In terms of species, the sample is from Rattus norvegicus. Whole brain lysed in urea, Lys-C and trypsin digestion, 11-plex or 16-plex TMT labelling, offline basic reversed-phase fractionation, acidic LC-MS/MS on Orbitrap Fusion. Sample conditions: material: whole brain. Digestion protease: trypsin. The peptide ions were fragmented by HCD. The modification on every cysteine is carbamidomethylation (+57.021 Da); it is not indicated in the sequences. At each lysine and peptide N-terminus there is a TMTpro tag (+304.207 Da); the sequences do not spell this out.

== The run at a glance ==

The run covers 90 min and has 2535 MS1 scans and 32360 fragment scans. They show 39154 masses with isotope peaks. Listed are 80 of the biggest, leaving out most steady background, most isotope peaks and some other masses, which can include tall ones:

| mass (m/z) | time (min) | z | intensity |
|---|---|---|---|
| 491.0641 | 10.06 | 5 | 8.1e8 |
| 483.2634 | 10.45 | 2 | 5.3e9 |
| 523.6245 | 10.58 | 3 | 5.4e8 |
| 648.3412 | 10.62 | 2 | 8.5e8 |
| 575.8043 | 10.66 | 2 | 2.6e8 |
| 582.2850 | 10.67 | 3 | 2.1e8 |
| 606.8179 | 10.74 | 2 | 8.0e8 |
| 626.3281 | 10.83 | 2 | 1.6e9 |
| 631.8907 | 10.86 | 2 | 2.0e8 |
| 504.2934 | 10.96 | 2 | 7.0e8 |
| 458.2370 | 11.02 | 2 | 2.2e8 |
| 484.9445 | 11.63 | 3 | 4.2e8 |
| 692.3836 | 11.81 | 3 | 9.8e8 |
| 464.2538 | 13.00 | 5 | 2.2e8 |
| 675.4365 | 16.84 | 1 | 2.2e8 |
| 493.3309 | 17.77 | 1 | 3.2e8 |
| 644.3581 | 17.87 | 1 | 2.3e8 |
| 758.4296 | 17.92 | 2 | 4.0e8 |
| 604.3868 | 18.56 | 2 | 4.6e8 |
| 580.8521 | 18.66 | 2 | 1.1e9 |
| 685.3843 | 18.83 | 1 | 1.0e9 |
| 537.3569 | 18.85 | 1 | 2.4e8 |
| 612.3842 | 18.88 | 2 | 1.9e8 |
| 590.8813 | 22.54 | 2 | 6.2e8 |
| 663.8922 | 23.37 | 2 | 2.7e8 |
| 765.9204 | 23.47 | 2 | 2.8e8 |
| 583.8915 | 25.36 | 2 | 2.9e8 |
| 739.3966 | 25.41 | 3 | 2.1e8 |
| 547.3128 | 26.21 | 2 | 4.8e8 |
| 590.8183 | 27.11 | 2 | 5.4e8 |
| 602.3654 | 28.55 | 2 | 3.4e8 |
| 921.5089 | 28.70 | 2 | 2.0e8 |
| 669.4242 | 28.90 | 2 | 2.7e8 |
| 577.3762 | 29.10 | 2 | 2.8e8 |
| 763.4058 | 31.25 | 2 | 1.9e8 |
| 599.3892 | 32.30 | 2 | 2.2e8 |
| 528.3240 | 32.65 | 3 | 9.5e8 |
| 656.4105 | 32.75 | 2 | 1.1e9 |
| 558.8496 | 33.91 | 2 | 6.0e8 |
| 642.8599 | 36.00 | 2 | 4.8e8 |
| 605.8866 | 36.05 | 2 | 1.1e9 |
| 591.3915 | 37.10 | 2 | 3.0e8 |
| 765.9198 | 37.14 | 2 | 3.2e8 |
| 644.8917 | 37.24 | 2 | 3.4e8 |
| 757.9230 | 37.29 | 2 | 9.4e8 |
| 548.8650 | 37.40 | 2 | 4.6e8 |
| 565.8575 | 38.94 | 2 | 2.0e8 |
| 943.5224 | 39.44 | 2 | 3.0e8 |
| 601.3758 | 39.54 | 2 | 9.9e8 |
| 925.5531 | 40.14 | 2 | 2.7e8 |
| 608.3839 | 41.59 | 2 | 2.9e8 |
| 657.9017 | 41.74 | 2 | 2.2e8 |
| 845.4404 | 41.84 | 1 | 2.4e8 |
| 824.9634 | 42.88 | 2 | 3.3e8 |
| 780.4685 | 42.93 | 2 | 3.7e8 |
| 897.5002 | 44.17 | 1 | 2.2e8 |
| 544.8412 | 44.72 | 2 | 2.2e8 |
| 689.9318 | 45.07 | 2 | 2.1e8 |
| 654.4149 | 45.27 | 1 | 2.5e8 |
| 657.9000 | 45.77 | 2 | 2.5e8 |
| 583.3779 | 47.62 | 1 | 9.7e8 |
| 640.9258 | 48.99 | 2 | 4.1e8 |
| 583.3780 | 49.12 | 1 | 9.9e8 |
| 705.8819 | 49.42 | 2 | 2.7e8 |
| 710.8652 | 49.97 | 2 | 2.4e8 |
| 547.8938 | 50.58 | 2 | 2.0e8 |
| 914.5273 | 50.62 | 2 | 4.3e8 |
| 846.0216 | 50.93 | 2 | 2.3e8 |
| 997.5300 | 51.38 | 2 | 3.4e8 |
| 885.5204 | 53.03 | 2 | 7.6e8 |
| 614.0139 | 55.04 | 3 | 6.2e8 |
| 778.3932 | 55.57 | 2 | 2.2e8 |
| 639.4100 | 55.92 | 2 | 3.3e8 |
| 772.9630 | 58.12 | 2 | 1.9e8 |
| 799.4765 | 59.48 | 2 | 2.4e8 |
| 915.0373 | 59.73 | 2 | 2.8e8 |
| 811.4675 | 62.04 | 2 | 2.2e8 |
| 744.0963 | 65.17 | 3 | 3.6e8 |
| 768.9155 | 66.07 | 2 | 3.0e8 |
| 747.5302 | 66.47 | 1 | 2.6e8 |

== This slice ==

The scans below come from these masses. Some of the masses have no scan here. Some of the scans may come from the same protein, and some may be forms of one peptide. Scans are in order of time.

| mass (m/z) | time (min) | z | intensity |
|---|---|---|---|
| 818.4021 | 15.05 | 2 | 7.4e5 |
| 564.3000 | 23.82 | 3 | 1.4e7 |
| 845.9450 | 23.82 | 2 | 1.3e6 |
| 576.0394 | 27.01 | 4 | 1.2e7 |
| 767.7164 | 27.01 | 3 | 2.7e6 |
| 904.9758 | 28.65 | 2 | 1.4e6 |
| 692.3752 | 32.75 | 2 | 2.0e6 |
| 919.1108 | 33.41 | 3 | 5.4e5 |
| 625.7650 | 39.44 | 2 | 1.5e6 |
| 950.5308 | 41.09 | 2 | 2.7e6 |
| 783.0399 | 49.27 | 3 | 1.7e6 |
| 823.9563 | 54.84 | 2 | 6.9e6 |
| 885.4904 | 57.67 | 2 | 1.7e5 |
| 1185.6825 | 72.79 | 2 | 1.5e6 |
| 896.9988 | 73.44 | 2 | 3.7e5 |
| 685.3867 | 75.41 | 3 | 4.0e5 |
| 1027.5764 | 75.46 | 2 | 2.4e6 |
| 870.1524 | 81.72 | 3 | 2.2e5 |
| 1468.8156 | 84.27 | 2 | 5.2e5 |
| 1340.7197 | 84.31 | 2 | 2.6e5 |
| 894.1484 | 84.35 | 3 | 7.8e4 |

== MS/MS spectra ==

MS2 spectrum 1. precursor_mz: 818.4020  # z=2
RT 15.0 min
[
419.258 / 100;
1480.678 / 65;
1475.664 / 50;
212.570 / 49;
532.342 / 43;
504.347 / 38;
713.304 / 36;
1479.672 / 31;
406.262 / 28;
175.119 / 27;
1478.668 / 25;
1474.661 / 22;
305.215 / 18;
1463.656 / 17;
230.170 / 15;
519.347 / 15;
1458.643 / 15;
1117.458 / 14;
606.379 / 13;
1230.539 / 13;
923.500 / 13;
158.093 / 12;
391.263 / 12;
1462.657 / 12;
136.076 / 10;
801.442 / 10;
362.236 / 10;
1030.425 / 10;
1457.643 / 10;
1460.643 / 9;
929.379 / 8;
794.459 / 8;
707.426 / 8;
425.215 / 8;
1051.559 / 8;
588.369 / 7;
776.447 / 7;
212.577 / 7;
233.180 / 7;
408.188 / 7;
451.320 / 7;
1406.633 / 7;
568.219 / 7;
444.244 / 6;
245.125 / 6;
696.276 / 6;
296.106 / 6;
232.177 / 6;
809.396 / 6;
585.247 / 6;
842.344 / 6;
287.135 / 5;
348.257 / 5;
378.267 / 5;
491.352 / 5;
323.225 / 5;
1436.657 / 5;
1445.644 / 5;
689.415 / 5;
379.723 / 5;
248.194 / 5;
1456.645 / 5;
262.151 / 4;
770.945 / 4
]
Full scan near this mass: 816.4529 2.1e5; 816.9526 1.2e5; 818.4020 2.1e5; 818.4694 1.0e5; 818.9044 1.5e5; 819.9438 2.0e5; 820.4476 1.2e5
Interpretation: TLSTSEQCYSR
Confidence: confident
Protein: Protein Shroom2 (Shroom2, Q7TP36)
Peak identities: 136.076: imm(Y) | 158.093: y1-NH3 | 175.119: y1 | 245.125: y2-NH3 | 262.151: y2 | 305.215: cleaved tag | 378.267: a1 | 406.262: b1 | 408.188: y3-NH3 | 425.215: y3 | 491.352: a2 | 519.347: b2 | 568.219: y4-NH3 | 585.247: y4 | 588.369: b3-H2O | 606.379: b3 | 689.415: b4-H2O | 696.276: y5-NH3 | 707.426: b4 | 713.304: y5 | 776.447: b5-H2O | 794.459: b5 | 809.396: p-H2O 2+ | 842.344: y6 | 923.500: b6 | 929.379: y7 | 1030.425: y8 | 1051.559: b7 | 1117.458: y9 | 1230.539: y10

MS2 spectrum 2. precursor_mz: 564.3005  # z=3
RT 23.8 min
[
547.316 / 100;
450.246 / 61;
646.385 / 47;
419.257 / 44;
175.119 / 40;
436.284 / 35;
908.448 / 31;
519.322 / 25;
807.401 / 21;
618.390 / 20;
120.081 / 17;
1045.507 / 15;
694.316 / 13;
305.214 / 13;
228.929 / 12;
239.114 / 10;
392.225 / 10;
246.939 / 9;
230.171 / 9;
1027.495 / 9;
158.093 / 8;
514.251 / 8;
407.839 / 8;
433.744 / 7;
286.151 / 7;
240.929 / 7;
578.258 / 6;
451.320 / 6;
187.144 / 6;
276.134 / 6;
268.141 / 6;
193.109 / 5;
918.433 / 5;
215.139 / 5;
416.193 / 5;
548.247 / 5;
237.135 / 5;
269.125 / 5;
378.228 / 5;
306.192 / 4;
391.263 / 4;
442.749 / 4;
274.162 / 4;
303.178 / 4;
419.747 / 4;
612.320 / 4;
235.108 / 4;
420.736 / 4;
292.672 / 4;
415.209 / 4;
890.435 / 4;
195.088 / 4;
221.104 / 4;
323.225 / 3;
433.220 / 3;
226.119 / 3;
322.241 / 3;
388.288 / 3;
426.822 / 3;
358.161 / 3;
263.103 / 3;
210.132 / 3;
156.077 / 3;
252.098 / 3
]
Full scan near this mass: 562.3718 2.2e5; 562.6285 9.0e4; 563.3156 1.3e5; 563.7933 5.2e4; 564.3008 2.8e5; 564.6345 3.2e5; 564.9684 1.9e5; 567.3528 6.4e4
Interpretation: NQVHTLEDFQR
Confidence: confident
Protein: 3-hydroxyacyl-CoA dehydrogenase type-2 (Hsd17b10, O70351)
Peak identities: 120.081: imm(F) | 158.093: y1-NH3 | 175.119: y1 | 187.144: int TL-CO | 215.139: int TL | 221.104: int HT-H2O | 235.108: int DF-CO | 237.135: int VH | 239.114: int HT | 263.103: int DF | 276.134: int FQ | 286.151: y2-NH3 | 303.178: y2 | 305.214: cleaved tag | 358.161: int LED | 391.263: a1 | 392.225: b4 2+ | 419.257: b1 | 433.220: y3-NH3 | 433.744: b5-H2O 2+ | 442.749: b5 2+ | 450.246: y3 | 514.251: y8-H2O 2+ | 519.322: a2 | 547.316: b2 | 548.247: y4-NH3 | 612.320: b8-H2O 2+ | 618.390: a3 | 646.385: b3 | 694.316: y5 | 807.401: y6 | 890.435: y7-H2O | 908.448: y7 | 1027.495: y8-H2O | 1045.507: y8

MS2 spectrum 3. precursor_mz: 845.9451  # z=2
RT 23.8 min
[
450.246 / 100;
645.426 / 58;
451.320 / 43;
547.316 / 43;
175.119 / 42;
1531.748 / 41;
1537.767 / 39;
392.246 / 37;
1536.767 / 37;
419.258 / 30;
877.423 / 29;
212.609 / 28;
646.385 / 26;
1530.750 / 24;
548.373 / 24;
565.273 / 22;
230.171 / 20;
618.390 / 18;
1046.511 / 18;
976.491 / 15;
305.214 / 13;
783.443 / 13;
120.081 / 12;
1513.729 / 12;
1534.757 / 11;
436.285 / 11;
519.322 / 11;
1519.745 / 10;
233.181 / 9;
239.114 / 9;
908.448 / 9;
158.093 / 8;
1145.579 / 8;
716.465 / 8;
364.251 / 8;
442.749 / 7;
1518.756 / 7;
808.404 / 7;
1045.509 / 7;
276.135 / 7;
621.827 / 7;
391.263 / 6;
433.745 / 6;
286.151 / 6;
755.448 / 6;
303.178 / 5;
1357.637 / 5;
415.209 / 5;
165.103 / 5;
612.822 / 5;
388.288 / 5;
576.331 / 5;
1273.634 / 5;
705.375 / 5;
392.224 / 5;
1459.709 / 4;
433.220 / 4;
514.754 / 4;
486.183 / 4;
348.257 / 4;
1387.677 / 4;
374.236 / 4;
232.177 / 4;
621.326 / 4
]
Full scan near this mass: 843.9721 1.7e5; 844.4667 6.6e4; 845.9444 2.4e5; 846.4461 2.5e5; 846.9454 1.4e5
The same neutral mass as scan 2, at another charge and at about the same time. Recurring here: scan 2's b2, b3, b5 2+, y1, y2, y3, y7 and y8.
Interpretation: NQVHTLEDFQR
Confidence: confident
Protein: 3-hydroxyacyl-CoA dehydrogenase type-2 (Hsd17b10, O70351)
Peak identities: 120.081: imm(F) | 158.093: y1-NH3 | 175.119: y1 | 286.151: y2-NH3 | 303.178: y2 | 305.214: cleaved tag | 391.263: a1 | 419.258: b1 | 433.220: y3-NH3 | 433.745: b5-H2O 2+ | 442.749: b5 2+ | 450.246: y3 | 519.322: a2 | 547.316: b2 | 565.273: y4 | 618.390: a3 | 621.326: b8 2+ | 646.385: b3 | 755.448: a4 | 783.443: b4 | 908.448: y7 | 1045.509: y8
Likely also present: SPSEGDVAPPK [z=2] - 451.320: y1 | 548.373: y2 | 576.331: b3 | 645.426: y3 | 705.375: b4 | 716.465: y4 | 877.423: b6 | 976.491: b7

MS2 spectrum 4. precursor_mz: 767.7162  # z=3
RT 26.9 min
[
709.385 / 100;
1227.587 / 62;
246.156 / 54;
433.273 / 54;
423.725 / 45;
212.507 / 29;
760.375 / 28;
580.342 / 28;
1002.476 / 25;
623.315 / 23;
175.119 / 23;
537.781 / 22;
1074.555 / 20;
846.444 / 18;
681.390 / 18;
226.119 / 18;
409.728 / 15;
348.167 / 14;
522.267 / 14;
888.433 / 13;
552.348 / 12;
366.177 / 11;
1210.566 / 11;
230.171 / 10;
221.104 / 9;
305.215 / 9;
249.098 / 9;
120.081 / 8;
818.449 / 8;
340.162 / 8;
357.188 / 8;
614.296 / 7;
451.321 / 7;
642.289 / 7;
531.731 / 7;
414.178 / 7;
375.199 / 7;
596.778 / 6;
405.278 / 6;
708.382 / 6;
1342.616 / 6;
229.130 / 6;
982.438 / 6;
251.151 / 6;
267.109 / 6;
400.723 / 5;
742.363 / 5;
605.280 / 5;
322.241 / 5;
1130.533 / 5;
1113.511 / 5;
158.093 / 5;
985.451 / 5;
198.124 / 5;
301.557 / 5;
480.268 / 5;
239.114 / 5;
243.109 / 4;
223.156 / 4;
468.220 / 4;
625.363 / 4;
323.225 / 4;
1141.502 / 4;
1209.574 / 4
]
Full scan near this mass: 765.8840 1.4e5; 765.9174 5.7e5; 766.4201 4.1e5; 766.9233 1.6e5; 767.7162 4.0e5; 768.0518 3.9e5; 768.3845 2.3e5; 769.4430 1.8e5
Interpretation: QFEHLDPQNQHTFEAR
Confidence: confident
Protein: Nucleobindin-1 (Nucb1, Q63083)
Peak identities: 120.081: imm(F) | 158.093: y1-NH3 | 175.119: y1 | 198.124: int PQ-CO | 221.104: int HT-H2O | 223.156: int HL-CO | 226.119: int PQ | 229.130: y2-NH3 | 239.114: int HT | 243.109: int QN | 246.156: y2 | 249.098: int EH-H2O | 251.151: int HL | 267.109: int EH | 305.215: cleaved tag | 340.162: int PQN | 357.188: y3-H2O | 366.177: int HLD | 375.199: y3 | 405.278: a1 | 414.178: int FEH | 423.725: b4 2+ | 433.273: b1 | 468.220: int PQNQ | 480.268: b5 2+ | 522.267: y4 | 537.781: b6 2+ | 552.348: a2 | 580.342: b2 | 605.280: int PQNQH | 614.296: y10 2+ | 623.315: y5 | 681.390: a3 | 709.385: b3 | 742.363: y6-H2O | 760.375: y6 | 818.449: a4 | 846.444: b4 | 888.433: y7 | 985.451: y8-NH3 | 1002.476: y8 | 1074.555: b6 | 1113.511: y9-NH3 | 1130.533: y9 | 1209.574: y10-H2O | 1210.566: y10-NH3 | 1227.587: y10 | 1342.616: y11

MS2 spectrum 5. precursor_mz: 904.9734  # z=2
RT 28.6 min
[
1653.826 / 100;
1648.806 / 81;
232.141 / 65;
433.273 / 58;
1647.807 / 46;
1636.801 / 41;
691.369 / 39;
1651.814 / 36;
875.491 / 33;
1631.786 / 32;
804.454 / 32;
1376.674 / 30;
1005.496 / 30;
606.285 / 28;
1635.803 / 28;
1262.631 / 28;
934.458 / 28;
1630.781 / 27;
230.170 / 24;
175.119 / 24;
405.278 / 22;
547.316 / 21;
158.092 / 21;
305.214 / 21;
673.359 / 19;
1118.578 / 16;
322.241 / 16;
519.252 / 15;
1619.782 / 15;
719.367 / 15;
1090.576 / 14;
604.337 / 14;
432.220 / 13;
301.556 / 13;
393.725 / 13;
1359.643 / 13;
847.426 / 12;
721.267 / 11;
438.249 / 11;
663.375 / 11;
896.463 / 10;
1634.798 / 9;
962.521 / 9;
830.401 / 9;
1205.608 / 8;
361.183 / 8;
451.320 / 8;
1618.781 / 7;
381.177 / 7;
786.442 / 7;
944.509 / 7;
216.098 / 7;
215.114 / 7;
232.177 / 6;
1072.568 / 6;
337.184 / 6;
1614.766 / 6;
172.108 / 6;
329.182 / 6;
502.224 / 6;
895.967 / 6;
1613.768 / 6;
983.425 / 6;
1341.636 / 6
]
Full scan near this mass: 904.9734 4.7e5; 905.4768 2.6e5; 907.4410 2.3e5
Interpretation: QNGSLASQISSAEGR
Confidence: confident
Protein: RING-type E3 ubiquitin transferase (Pja1, A0A8I6AEG5)
Peak identities: 158.092: y1-NH3 | 175.119: y1 | 215.114: y2-NH3 | 216.098: int SQ | 232.141: y2 | 305.214: cleaved tag | 329.182: int SQI | 361.183: y3 | 405.278: a1 | 432.220: y4 | 433.273: b1 | 502.224: y5-NH3 | 519.252: y5 | 547.316: b2 | 604.337: b3 | 606.285: y6 | 663.375: a4 | 673.359: b4-H2O | 691.369: b4 | 719.367: y7 | 786.442: b5-H2O | 804.454: b5 | 830.401: y8-NH3 | 847.426: y8 | 875.491: b6 | 895.967: p-H2O 2+ | 896.463: p-NH3 2+ | 934.458: y9 | 944.509: b7-H2O | 962.521: b7 | 1005.496: y10 | 1072.568: b8-H2O | 1090.576: b8 | 1118.578: y11 | 1205.608: y12 | 1262.631: y13 | 1359.643: y14-NH3 | 1376.674: y14

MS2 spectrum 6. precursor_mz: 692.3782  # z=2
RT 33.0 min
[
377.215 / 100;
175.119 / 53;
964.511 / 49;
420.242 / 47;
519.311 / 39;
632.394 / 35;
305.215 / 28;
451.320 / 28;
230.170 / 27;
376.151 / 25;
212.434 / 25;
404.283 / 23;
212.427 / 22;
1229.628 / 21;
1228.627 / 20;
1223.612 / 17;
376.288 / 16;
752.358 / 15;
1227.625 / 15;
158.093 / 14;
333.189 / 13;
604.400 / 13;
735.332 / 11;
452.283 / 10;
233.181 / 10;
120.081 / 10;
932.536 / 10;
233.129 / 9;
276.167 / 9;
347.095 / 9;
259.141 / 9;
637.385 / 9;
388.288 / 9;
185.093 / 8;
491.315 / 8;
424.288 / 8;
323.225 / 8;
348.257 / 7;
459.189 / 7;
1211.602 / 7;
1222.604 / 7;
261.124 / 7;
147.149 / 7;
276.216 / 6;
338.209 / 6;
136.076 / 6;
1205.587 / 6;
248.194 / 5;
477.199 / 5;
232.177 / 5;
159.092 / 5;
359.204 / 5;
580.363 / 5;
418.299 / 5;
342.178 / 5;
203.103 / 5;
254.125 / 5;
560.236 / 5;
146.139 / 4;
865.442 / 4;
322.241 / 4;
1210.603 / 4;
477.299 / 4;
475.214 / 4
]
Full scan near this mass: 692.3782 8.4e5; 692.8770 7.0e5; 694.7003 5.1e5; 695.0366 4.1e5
Interpretation: DVLPYDTTR
Confidence: confident
Protein: protein-tyrosine-phosphatase (Ptpn3, A0ABK0L0K4)
Peak identities: 136.076: imm(Y) | 158.093: y1-NH3 | 175.119: y1 | 185.093: int TT-H2O | 203.103: int TT | 233.129: int PY-CO | 259.141: y2-NH3 | 261.124: int PY | 276.167: y2 | 305.215: cleaved tag | 359.204: y3-H2O | 376.151: int PYD | 377.215: y3 | 420.242: b1 | 475.214: y4-NH3 | 477.199: int PYDT | 491.315: a2 | 519.311: b2 | 604.400: a3 | 632.394: b3 | 735.332: y6-NH3 | 752.358: y6 | 865.442: y7 | 964.511: y8

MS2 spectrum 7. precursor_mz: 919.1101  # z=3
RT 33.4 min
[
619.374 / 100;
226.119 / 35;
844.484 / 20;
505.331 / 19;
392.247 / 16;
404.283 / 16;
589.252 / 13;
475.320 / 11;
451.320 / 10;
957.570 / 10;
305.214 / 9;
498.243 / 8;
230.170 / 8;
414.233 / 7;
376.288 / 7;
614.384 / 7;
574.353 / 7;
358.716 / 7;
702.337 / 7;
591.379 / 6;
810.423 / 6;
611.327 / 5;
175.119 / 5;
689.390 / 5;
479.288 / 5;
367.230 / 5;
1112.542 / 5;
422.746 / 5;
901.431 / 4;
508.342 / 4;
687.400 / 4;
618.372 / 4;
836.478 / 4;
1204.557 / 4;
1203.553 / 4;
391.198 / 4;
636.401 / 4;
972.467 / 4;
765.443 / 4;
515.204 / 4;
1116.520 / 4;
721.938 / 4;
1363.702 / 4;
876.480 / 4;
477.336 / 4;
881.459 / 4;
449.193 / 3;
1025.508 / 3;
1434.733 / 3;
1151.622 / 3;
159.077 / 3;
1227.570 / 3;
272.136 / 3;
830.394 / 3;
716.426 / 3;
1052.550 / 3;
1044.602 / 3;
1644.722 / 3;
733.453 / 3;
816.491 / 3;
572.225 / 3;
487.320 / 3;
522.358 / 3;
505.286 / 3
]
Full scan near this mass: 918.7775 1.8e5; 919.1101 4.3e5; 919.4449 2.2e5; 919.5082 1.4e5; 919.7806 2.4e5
Interpretation: SLNPQISAEEDSGSAAQLGM(ox)CNR
Confidence: fairly confident
Protein: Huntingtin (Htt, P51111)
Peak identities: 159.077: int SA | 175.119: y1 | 226.119: int PQ | 272.136: y2-NH3 | 305.214: cleaved tag | 392.247: b1 | 449.193: y3 | 477.336: a2 | 487.320: b2-H2O | 505.331: b2 | 589.252: y5-CH4SO | 591.379: a3 | 619.374: b3 | 702.337: y6-CH4SO | 716.426: b4 | 816.491: a5 | 830.394: y7-CH4SO | 844.484: b5 | 901.431: y8-CH4SO | 957.570: b6 | 972.467: y9-CH4SO | 1044.602: b7 | 1116.520: y11-CH4SO | 1203.553: y12-CH4SO | 1204.557: y12-CH4SO M+1

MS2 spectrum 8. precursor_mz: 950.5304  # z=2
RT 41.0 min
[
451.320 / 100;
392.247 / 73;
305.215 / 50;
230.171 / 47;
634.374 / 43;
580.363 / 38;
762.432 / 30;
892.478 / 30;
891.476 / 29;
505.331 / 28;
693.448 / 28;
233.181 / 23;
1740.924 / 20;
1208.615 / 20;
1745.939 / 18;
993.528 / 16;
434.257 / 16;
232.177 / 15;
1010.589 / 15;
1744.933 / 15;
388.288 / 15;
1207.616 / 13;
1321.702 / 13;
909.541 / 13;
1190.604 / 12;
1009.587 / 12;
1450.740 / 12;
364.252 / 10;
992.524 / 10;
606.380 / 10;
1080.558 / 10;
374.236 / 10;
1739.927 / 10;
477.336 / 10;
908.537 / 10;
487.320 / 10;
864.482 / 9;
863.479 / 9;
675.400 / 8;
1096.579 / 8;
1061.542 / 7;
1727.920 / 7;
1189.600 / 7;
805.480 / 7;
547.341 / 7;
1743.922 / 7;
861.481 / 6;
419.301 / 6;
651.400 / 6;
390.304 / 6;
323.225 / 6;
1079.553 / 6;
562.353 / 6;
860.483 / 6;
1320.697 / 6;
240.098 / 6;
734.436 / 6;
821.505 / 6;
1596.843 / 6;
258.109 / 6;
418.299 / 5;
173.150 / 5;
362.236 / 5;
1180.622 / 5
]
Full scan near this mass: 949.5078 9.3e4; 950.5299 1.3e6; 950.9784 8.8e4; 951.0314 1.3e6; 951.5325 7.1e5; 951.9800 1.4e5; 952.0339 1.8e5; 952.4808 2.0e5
Interpretation: SLEQETSQLEK
Confidence: confident
Protein: Coiled coil domain containing 88A (Ccdc88a, A0ABK0LW68)
Peak identities: 240.098: int EQ-H2O | 258.109: int EQ | 305.215: cleaved tag | 364.252: a1 | 392.247: b1 | 451.320: y1 | 477.336: a2 | 487.320: b2-H2O | 505.331: b2 | 562.353: y2-H2O | 580.363: y2 | 606.380: a3 | 634.374: b3 | 693.448: y3 | 734.436: a4 | 762.432: b4 | 821.505: y4 | 863.479: a5 | 864.482: a5 M+1 | 891.476: b5 | 892.478: b5 M+1 | 908.537: y5 | 992.524: b6 | 1009.587: y6 | 1010.589: y6 M+1 | 1061.542: b7-H2O | 1079.553: b7 | 1189.600: b8-H2O | 1207.616: b8 | 1320.697: b9

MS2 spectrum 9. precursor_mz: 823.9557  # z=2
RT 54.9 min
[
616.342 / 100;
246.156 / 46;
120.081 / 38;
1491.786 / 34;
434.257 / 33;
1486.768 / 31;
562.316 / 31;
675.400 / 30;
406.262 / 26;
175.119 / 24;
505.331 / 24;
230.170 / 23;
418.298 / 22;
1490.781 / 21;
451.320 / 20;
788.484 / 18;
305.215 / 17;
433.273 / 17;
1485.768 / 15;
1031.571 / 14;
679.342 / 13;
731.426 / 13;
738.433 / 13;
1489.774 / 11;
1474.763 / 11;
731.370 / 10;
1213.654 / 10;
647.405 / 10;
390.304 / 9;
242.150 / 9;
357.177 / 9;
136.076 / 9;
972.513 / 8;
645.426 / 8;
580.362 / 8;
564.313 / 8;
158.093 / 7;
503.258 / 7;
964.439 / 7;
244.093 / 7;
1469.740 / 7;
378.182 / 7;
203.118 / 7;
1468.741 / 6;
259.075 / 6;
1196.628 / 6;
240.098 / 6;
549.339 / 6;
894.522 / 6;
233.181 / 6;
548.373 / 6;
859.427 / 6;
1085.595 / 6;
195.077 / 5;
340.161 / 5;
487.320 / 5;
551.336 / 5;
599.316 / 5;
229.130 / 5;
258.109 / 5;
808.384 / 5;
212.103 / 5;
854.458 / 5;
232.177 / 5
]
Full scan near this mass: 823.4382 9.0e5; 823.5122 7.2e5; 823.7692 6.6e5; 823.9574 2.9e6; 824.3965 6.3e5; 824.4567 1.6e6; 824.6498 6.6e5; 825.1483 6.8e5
Interpretation: EQLIQDLQEAR
Confidence: confident
Protein: GRIP1-associated protein 1 (Gripap1, Q9JHZ4)
Peak identities: 158.093: y1-NH3 | 175.119: y1 | 229.130: y2-NH3 | 240.098: int QE-H2O | 242.150: int QL | 244.093: int QD | 246.156: y2 | 258.109: int QE | 305.215: cleaved tag | 357.177: int IQD | 406.262: a1 | 434.257: b1 | 503.258: y4 | 562.316: b2 | 599.316: y5-NH3 | 616.342: y5 | 647.405: a3 | 675.400: b3 | 731.370: y6 | 788.484: b4 | 859.427: y7 | 972.513: y8 | 1031.571: b6 | 1085.595: y9 | 1196.628: y10-NH3 | 1213.654: y10

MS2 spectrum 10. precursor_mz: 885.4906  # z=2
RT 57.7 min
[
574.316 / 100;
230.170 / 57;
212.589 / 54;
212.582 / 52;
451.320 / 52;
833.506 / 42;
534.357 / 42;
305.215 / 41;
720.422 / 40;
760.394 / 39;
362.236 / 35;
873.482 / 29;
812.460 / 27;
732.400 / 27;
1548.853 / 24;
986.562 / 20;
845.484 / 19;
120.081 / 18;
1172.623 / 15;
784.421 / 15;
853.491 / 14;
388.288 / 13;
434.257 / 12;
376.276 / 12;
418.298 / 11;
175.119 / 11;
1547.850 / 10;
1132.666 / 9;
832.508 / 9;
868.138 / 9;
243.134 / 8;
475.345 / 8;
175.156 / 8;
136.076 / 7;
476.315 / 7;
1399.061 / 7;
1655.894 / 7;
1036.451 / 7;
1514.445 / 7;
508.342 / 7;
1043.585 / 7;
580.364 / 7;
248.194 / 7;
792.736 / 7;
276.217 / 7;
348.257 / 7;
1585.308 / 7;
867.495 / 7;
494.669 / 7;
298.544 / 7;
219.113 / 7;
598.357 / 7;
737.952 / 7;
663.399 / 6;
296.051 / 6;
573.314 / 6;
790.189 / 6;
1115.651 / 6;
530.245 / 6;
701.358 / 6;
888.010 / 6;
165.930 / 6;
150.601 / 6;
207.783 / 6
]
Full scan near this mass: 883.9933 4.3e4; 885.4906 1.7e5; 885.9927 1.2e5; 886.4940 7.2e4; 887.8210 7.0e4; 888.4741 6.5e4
Interpretation: GPDWILGEM(ox)K
Confidence: confident
Protein: NADH dehydrogenase [ubiquinone] flavoprotein 1, mitochondrial (Ndufv1, A0A8I6ALF5)
Peak identities: 305.215: cleaved tag | 362.236: b1 | 451.320: y1 | 534.357: y2-CH4SO | 574.316: b3 | 598.357: y2 | 663.399: y3-CH4SO | 720.422: y4-CH4SO | 732.400: a4 | 760.394: b4 | 784.421: y4 | 833.506: y5-CH4SO | 845.484: a5 | 853.491: p-CH4SO 2+ | 873.482: b5 | 986.562: b6 | 1043.585: b7 | 1132.666: y7-CH4SO | 1172.623: b8

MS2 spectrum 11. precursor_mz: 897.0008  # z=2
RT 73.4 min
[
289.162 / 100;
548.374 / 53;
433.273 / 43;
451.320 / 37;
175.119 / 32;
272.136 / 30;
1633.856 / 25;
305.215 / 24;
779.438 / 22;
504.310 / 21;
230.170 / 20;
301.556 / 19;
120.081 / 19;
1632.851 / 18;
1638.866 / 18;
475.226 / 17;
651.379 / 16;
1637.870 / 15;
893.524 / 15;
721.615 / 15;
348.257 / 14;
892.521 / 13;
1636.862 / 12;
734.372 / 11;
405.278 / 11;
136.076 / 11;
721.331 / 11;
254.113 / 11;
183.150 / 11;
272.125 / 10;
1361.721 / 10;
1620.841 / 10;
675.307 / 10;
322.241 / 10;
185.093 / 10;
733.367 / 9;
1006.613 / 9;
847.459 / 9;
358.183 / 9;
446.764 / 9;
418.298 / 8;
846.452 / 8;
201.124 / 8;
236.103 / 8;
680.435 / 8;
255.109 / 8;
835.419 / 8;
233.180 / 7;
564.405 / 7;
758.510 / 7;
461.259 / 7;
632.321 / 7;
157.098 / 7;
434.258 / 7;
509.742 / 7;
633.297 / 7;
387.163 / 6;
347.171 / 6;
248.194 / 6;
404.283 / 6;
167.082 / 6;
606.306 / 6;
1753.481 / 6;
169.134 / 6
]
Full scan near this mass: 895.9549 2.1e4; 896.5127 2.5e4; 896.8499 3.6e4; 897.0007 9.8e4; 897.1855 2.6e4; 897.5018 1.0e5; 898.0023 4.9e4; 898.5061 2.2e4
Interpretation: QAFQLILAEADNR
Confidence: confident
Protein: Mitoguardin 1 (Miga1, A0A0G2K2T2)
Peak identities: 120.081: imm(F) | 175.119: y1 | 254.113: int AEA-H2O | 272.125: int AEA | 272.136: y2-NH3 | 289.162: y2 | 305.215: cleaved tag | 347.171: int AFQ | 387.163: y3-NH3 | 405.278: a1 | 433.273: b1 | 475.226: y4 | 504.310: b2 | 651.379: b3 | 675.307: y6 | 779.438: b4 | 892.521: b5

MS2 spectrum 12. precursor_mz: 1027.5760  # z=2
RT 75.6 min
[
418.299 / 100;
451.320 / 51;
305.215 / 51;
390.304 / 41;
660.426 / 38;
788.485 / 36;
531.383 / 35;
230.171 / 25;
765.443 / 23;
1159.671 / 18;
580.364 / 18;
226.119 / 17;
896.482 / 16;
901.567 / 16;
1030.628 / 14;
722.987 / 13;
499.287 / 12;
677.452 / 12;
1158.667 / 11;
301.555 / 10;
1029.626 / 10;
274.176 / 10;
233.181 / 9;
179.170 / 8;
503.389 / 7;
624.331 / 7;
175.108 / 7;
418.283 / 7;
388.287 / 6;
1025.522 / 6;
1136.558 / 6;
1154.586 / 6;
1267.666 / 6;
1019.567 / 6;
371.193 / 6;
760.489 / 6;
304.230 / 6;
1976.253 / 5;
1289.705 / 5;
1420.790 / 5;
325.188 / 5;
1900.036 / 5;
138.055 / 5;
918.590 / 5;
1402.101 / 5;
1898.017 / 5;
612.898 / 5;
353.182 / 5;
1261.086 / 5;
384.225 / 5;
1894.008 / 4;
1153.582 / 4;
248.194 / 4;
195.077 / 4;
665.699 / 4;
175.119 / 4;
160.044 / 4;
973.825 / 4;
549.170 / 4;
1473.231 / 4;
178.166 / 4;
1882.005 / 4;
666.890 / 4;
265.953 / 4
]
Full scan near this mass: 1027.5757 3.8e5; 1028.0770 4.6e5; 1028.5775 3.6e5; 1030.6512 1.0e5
Interpretation: LLEQLQEMGQEK
Confidence: confident
Protein: GRIP1-associated protein 1 (Gripap1, Q9JHZ4)
Peak identities: 305.215: cleaved tag | 353.182: int LEQ-H2O | 371.193: int LEQ | 390.304: a1 | 418.299: b1 | 451.320: y1 | 503.389: a2 | 531.383: b2 | 580.364: y2 | 660.426: b3 | 760.489: a4 | 765.443: y4 | 788.485: b4 | 896.482: y5 | 901.567: b5 | 1025.522: y6 | 1029.626: b6 | 1136.558: y7-NH3 | 1153.582: y7 | 1154.586: y7 M+1 | 1158.667: b7 | 1289.705: b8

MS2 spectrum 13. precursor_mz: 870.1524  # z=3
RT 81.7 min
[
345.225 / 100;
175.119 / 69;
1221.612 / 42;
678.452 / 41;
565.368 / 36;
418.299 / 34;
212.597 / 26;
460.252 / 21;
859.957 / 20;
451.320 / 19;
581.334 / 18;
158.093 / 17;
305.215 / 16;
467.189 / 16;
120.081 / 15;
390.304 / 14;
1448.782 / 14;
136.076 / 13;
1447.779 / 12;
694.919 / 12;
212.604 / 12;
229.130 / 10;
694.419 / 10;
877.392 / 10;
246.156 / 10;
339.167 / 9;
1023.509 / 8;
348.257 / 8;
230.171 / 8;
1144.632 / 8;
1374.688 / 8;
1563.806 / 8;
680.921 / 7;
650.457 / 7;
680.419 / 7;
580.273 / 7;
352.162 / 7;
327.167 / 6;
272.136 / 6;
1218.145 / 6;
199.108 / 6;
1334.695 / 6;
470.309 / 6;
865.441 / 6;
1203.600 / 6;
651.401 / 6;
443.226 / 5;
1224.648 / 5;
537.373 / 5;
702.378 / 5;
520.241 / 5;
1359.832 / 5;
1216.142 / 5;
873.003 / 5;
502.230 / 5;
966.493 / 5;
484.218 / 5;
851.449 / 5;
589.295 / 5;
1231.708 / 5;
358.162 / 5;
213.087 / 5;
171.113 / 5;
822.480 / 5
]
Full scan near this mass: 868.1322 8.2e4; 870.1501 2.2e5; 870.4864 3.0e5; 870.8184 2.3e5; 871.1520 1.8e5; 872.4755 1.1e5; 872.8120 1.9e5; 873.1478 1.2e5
Interpretation: LFIPDRDLIPTGTYIEDVAR
Confidence: confident
Protein: Interleukin-1 receptor accessory protein-like 1 (Il1rapl1, P59824)
Peak identities: 120.081: imm(F) | 136.076: imm(Y) | 158.093: y1-NH3 | 171.113: int VA | 175.119: y1 | 199.108: int PT | 213.087: int PD | 229.130: y2-NH3 | 246.156: y2 | 272.136: int DR | 305.215: cleaved tag | 345.225: y3 | 358.162: int IED | 390.304: a1 | 418.299: b1 | 443.226: y4-NH3 | 460.252: y4 | 484.218: int PDRD | 520.241: int PTGTY | 537.373: a2 | 565.368: b2 | 581.334: b7 2+ | 589.295: y5 | 650.457: a3 | 678.452: b3 | 694.419: b9 2+ | 694.919: b9 2+ M+1 | 702.378: y6 | 851.449: y15-NH3 2+ | 859.957: y15 2+ | 865.441: y7 | 966.493: y8 | 1023.509: y9 | 1144.632: b7-NH3 | 1203.600: y11-H2O | 1221.612: y11 | 1334.695: y12 | 1447.779: y13 | 1448.782: y13 M+1

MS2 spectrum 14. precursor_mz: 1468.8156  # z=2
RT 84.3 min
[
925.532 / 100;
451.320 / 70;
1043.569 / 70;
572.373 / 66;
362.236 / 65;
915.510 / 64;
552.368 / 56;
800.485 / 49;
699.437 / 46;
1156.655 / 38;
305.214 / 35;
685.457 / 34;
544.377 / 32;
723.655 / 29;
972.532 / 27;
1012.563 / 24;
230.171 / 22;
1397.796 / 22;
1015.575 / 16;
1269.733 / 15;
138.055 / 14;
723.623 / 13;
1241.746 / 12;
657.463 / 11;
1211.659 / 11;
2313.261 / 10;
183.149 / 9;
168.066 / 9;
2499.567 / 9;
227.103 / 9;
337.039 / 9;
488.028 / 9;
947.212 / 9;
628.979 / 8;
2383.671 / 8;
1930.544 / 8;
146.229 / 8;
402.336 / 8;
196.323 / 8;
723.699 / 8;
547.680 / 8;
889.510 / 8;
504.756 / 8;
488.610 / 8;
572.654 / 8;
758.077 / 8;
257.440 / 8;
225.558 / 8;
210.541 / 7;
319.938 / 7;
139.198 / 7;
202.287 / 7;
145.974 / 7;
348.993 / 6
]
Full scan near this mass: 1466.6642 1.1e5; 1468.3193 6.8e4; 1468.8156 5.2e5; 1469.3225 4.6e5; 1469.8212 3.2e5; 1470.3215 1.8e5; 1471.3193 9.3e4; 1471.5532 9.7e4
Interpretation: GPLLDDGALLQAVSAGAASPEFTK
Confidence: confident
Protein: Protein FAM98A (Fam98a, Q5FWT1)
Peak identities: 227.103: int PE | 305.214: cleaved tag | 362.236: b1 | 451.320: y1 | 544.377: a3 | 552.368: y2 | 572.373: b3 | 657.463: a4 | 685.457: b4 | 699.437: y3 | 800.485: b5 | 915.510: b6 | 925.532: y5 | 972.532: b7 | 1012.563: y6 | 1015.575: a8 | 1043.569: b8 | 1156.655: b9 | 1211.659: y9 | 1241.746: a10 | 1269.733: b10 | 1397.796: b11

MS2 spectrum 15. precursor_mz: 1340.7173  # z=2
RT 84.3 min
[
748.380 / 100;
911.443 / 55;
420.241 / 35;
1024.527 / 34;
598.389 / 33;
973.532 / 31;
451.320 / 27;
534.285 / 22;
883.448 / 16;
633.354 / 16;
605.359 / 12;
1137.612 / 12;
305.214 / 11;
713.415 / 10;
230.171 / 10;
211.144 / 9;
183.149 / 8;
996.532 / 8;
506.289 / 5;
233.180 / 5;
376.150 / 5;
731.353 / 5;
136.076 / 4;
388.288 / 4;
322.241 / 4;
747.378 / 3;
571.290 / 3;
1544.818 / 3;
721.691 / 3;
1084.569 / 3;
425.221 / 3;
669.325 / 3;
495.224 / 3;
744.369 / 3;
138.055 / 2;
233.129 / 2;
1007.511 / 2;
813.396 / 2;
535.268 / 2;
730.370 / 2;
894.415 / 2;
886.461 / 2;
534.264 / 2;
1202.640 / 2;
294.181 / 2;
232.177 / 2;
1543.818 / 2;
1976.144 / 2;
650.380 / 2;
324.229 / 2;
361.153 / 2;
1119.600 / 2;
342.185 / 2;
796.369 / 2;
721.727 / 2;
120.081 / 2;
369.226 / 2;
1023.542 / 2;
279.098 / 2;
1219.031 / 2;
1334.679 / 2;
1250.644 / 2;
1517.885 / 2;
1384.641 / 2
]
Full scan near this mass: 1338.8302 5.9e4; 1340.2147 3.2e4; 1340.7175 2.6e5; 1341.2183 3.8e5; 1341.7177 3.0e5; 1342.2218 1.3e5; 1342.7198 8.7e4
Interpretation: DNVDYILPIMTQPYDFK
Confidence: confident
Protein: Jouberin (Ahi1, Q6DTM3)
Peak identities: 120.081: imm(F) | 136.076: imm(Y) | 183.149: int LP-CO | 211.144: int LP | 279.098: int DY | 305.214: cleaved tag | 324.229: int ILP | 342.185: int PIM | 361.153: int MTQ | 376.150: int PYD | 420.241: b1 | 451.320: y1 | 506.289: a2 | 534.285: b2 | 571.290: int PIMTQ | 598.389: y2 | 605.359: a3 | 633.354: b3 | 713.415: y3 | 730.370: b4-H2O | 731.353: b4-NH3 | 748.380: b4 | 883.448: a5 | 894.415: b5-NH3 | 911.443: b5 | 973.532: y5 | 996.532: a6 | 1024.527: b6 | 1084.569: y6-NH3 | 1119.600: b7-H2O | 1137.612: b7 | 1202.640: y7 | 1543.818: y10 | 1544.818: y10 M+1

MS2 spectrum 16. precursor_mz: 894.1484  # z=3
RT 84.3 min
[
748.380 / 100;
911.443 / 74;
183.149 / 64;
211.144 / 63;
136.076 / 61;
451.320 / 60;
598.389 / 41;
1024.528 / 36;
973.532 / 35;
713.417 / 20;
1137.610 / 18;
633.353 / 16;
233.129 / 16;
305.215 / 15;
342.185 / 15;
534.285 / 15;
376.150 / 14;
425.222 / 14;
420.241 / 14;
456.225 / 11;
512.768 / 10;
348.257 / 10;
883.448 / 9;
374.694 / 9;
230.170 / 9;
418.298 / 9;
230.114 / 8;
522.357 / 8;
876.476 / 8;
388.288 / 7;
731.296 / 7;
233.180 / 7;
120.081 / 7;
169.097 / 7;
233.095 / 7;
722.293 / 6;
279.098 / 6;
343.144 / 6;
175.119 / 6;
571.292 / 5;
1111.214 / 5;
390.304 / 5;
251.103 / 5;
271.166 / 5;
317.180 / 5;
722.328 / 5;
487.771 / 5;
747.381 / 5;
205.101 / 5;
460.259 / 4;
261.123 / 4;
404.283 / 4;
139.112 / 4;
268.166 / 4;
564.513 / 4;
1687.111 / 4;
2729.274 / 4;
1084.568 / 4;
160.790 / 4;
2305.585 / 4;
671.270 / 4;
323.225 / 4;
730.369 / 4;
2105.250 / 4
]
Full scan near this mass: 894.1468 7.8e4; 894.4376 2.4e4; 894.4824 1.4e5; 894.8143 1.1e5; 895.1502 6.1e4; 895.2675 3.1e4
The same neutral mass as scan 15, in a different charge state and at about the same time. Shared peaks include that scan's b4, b5, b6, b7, y1, y2, y3 and y5.
Interpretation: DNVDYILPIMTQPYDFK
Confidence: confident
Protein: Jouberin (Ahi1, Q6DTM3)
Peak identities: 120.081: imm(F) | 136.076: imm(Y) | 183.149: int LP-CO | 205.101: int MT-CO | 211.144: int LP | 230.114: int TQ | 233.095: int MT | 233.129: int PY-CO | 251.103: int DY-CO | 261.123: int PY | 279.098: int DY | 305.215: cleaved tag | 342.185: int PIM | 376.150: int PYD | 420.241: b1 | 451.320: y1 | 534.285: b2 | 571.292: int PIMTQ | 598.389: y2 | 633.353: b3 | 713.417: y3 | 730.369: b4-H2O | 748.380: b4 | 876.476: y4 | 883.448: a5 | 911.443: b5 | 973.532: y5 | 1024.528: b6 | 1084.568: y6-NH3 | 1137.610: b7

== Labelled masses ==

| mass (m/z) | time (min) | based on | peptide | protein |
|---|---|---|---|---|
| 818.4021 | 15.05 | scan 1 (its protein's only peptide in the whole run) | TLSTSEQCYSR | Shroom2 (rests on one peptide) |
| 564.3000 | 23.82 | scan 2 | NQVHTLEDFQR | Hsd17b10 |
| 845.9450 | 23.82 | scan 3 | NQVHTLEDFQR | Hsd17b10 |
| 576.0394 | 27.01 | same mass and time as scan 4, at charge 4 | QFEHLDPQNQHTFEAR | Nucb1 |
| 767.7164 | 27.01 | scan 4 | QFEHLDPQNQHTFEAR | Nucb1 |
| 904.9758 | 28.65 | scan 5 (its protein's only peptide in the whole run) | QNGSLASQISSAEGR | Pja1 (rests on one peptide) |
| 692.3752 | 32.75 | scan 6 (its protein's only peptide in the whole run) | DVLPYDTTR | Ptpn3 (rests on one peptide) |
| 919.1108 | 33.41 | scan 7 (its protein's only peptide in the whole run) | SLNPQISAEEDSGSAAQLGM(ox)CNR | Htt (rests on one peptide) |
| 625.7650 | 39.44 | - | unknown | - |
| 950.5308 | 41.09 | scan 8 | SLEQETSQLEK | Ccdc88a |
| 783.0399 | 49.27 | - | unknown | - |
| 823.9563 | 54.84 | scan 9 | EQLIQDLQEAR | Gripap1 |
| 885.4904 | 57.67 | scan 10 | GPDWILGEM(ox)K | Ndufv1 |
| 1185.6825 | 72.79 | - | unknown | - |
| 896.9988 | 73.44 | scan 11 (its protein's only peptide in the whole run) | QAFQLILAEADNR | Miga1 (rests on one peptide) |
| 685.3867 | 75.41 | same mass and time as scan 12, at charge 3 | LLEQLQEMGQEK | Gripap1 |
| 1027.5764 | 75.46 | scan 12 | LLEQLQEMGQEK | Gripap1 |
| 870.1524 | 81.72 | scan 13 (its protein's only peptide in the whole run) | LFIPDRDLIPTGTYIEDVAR | Il1rapl1 (rests on one peptide) |
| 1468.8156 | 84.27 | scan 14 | GPLLDDGALLQAVSAGAASPEFTK | Fam98a |
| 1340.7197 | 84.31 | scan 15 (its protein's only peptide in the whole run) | DNVDYILPIMTQPYDFK | Ahi1 (rests on one peptide) |
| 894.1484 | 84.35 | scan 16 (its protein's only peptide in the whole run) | DNVDYILPIMTQPYDFK | Ahi1 (rests on one peptide) |

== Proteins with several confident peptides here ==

- Scans 9 and 12: 2 peptides of GRIP1-associated protein 1 (Gripap1, Q9JHZ4). These scans cover residues 397-419 of its 837 residues.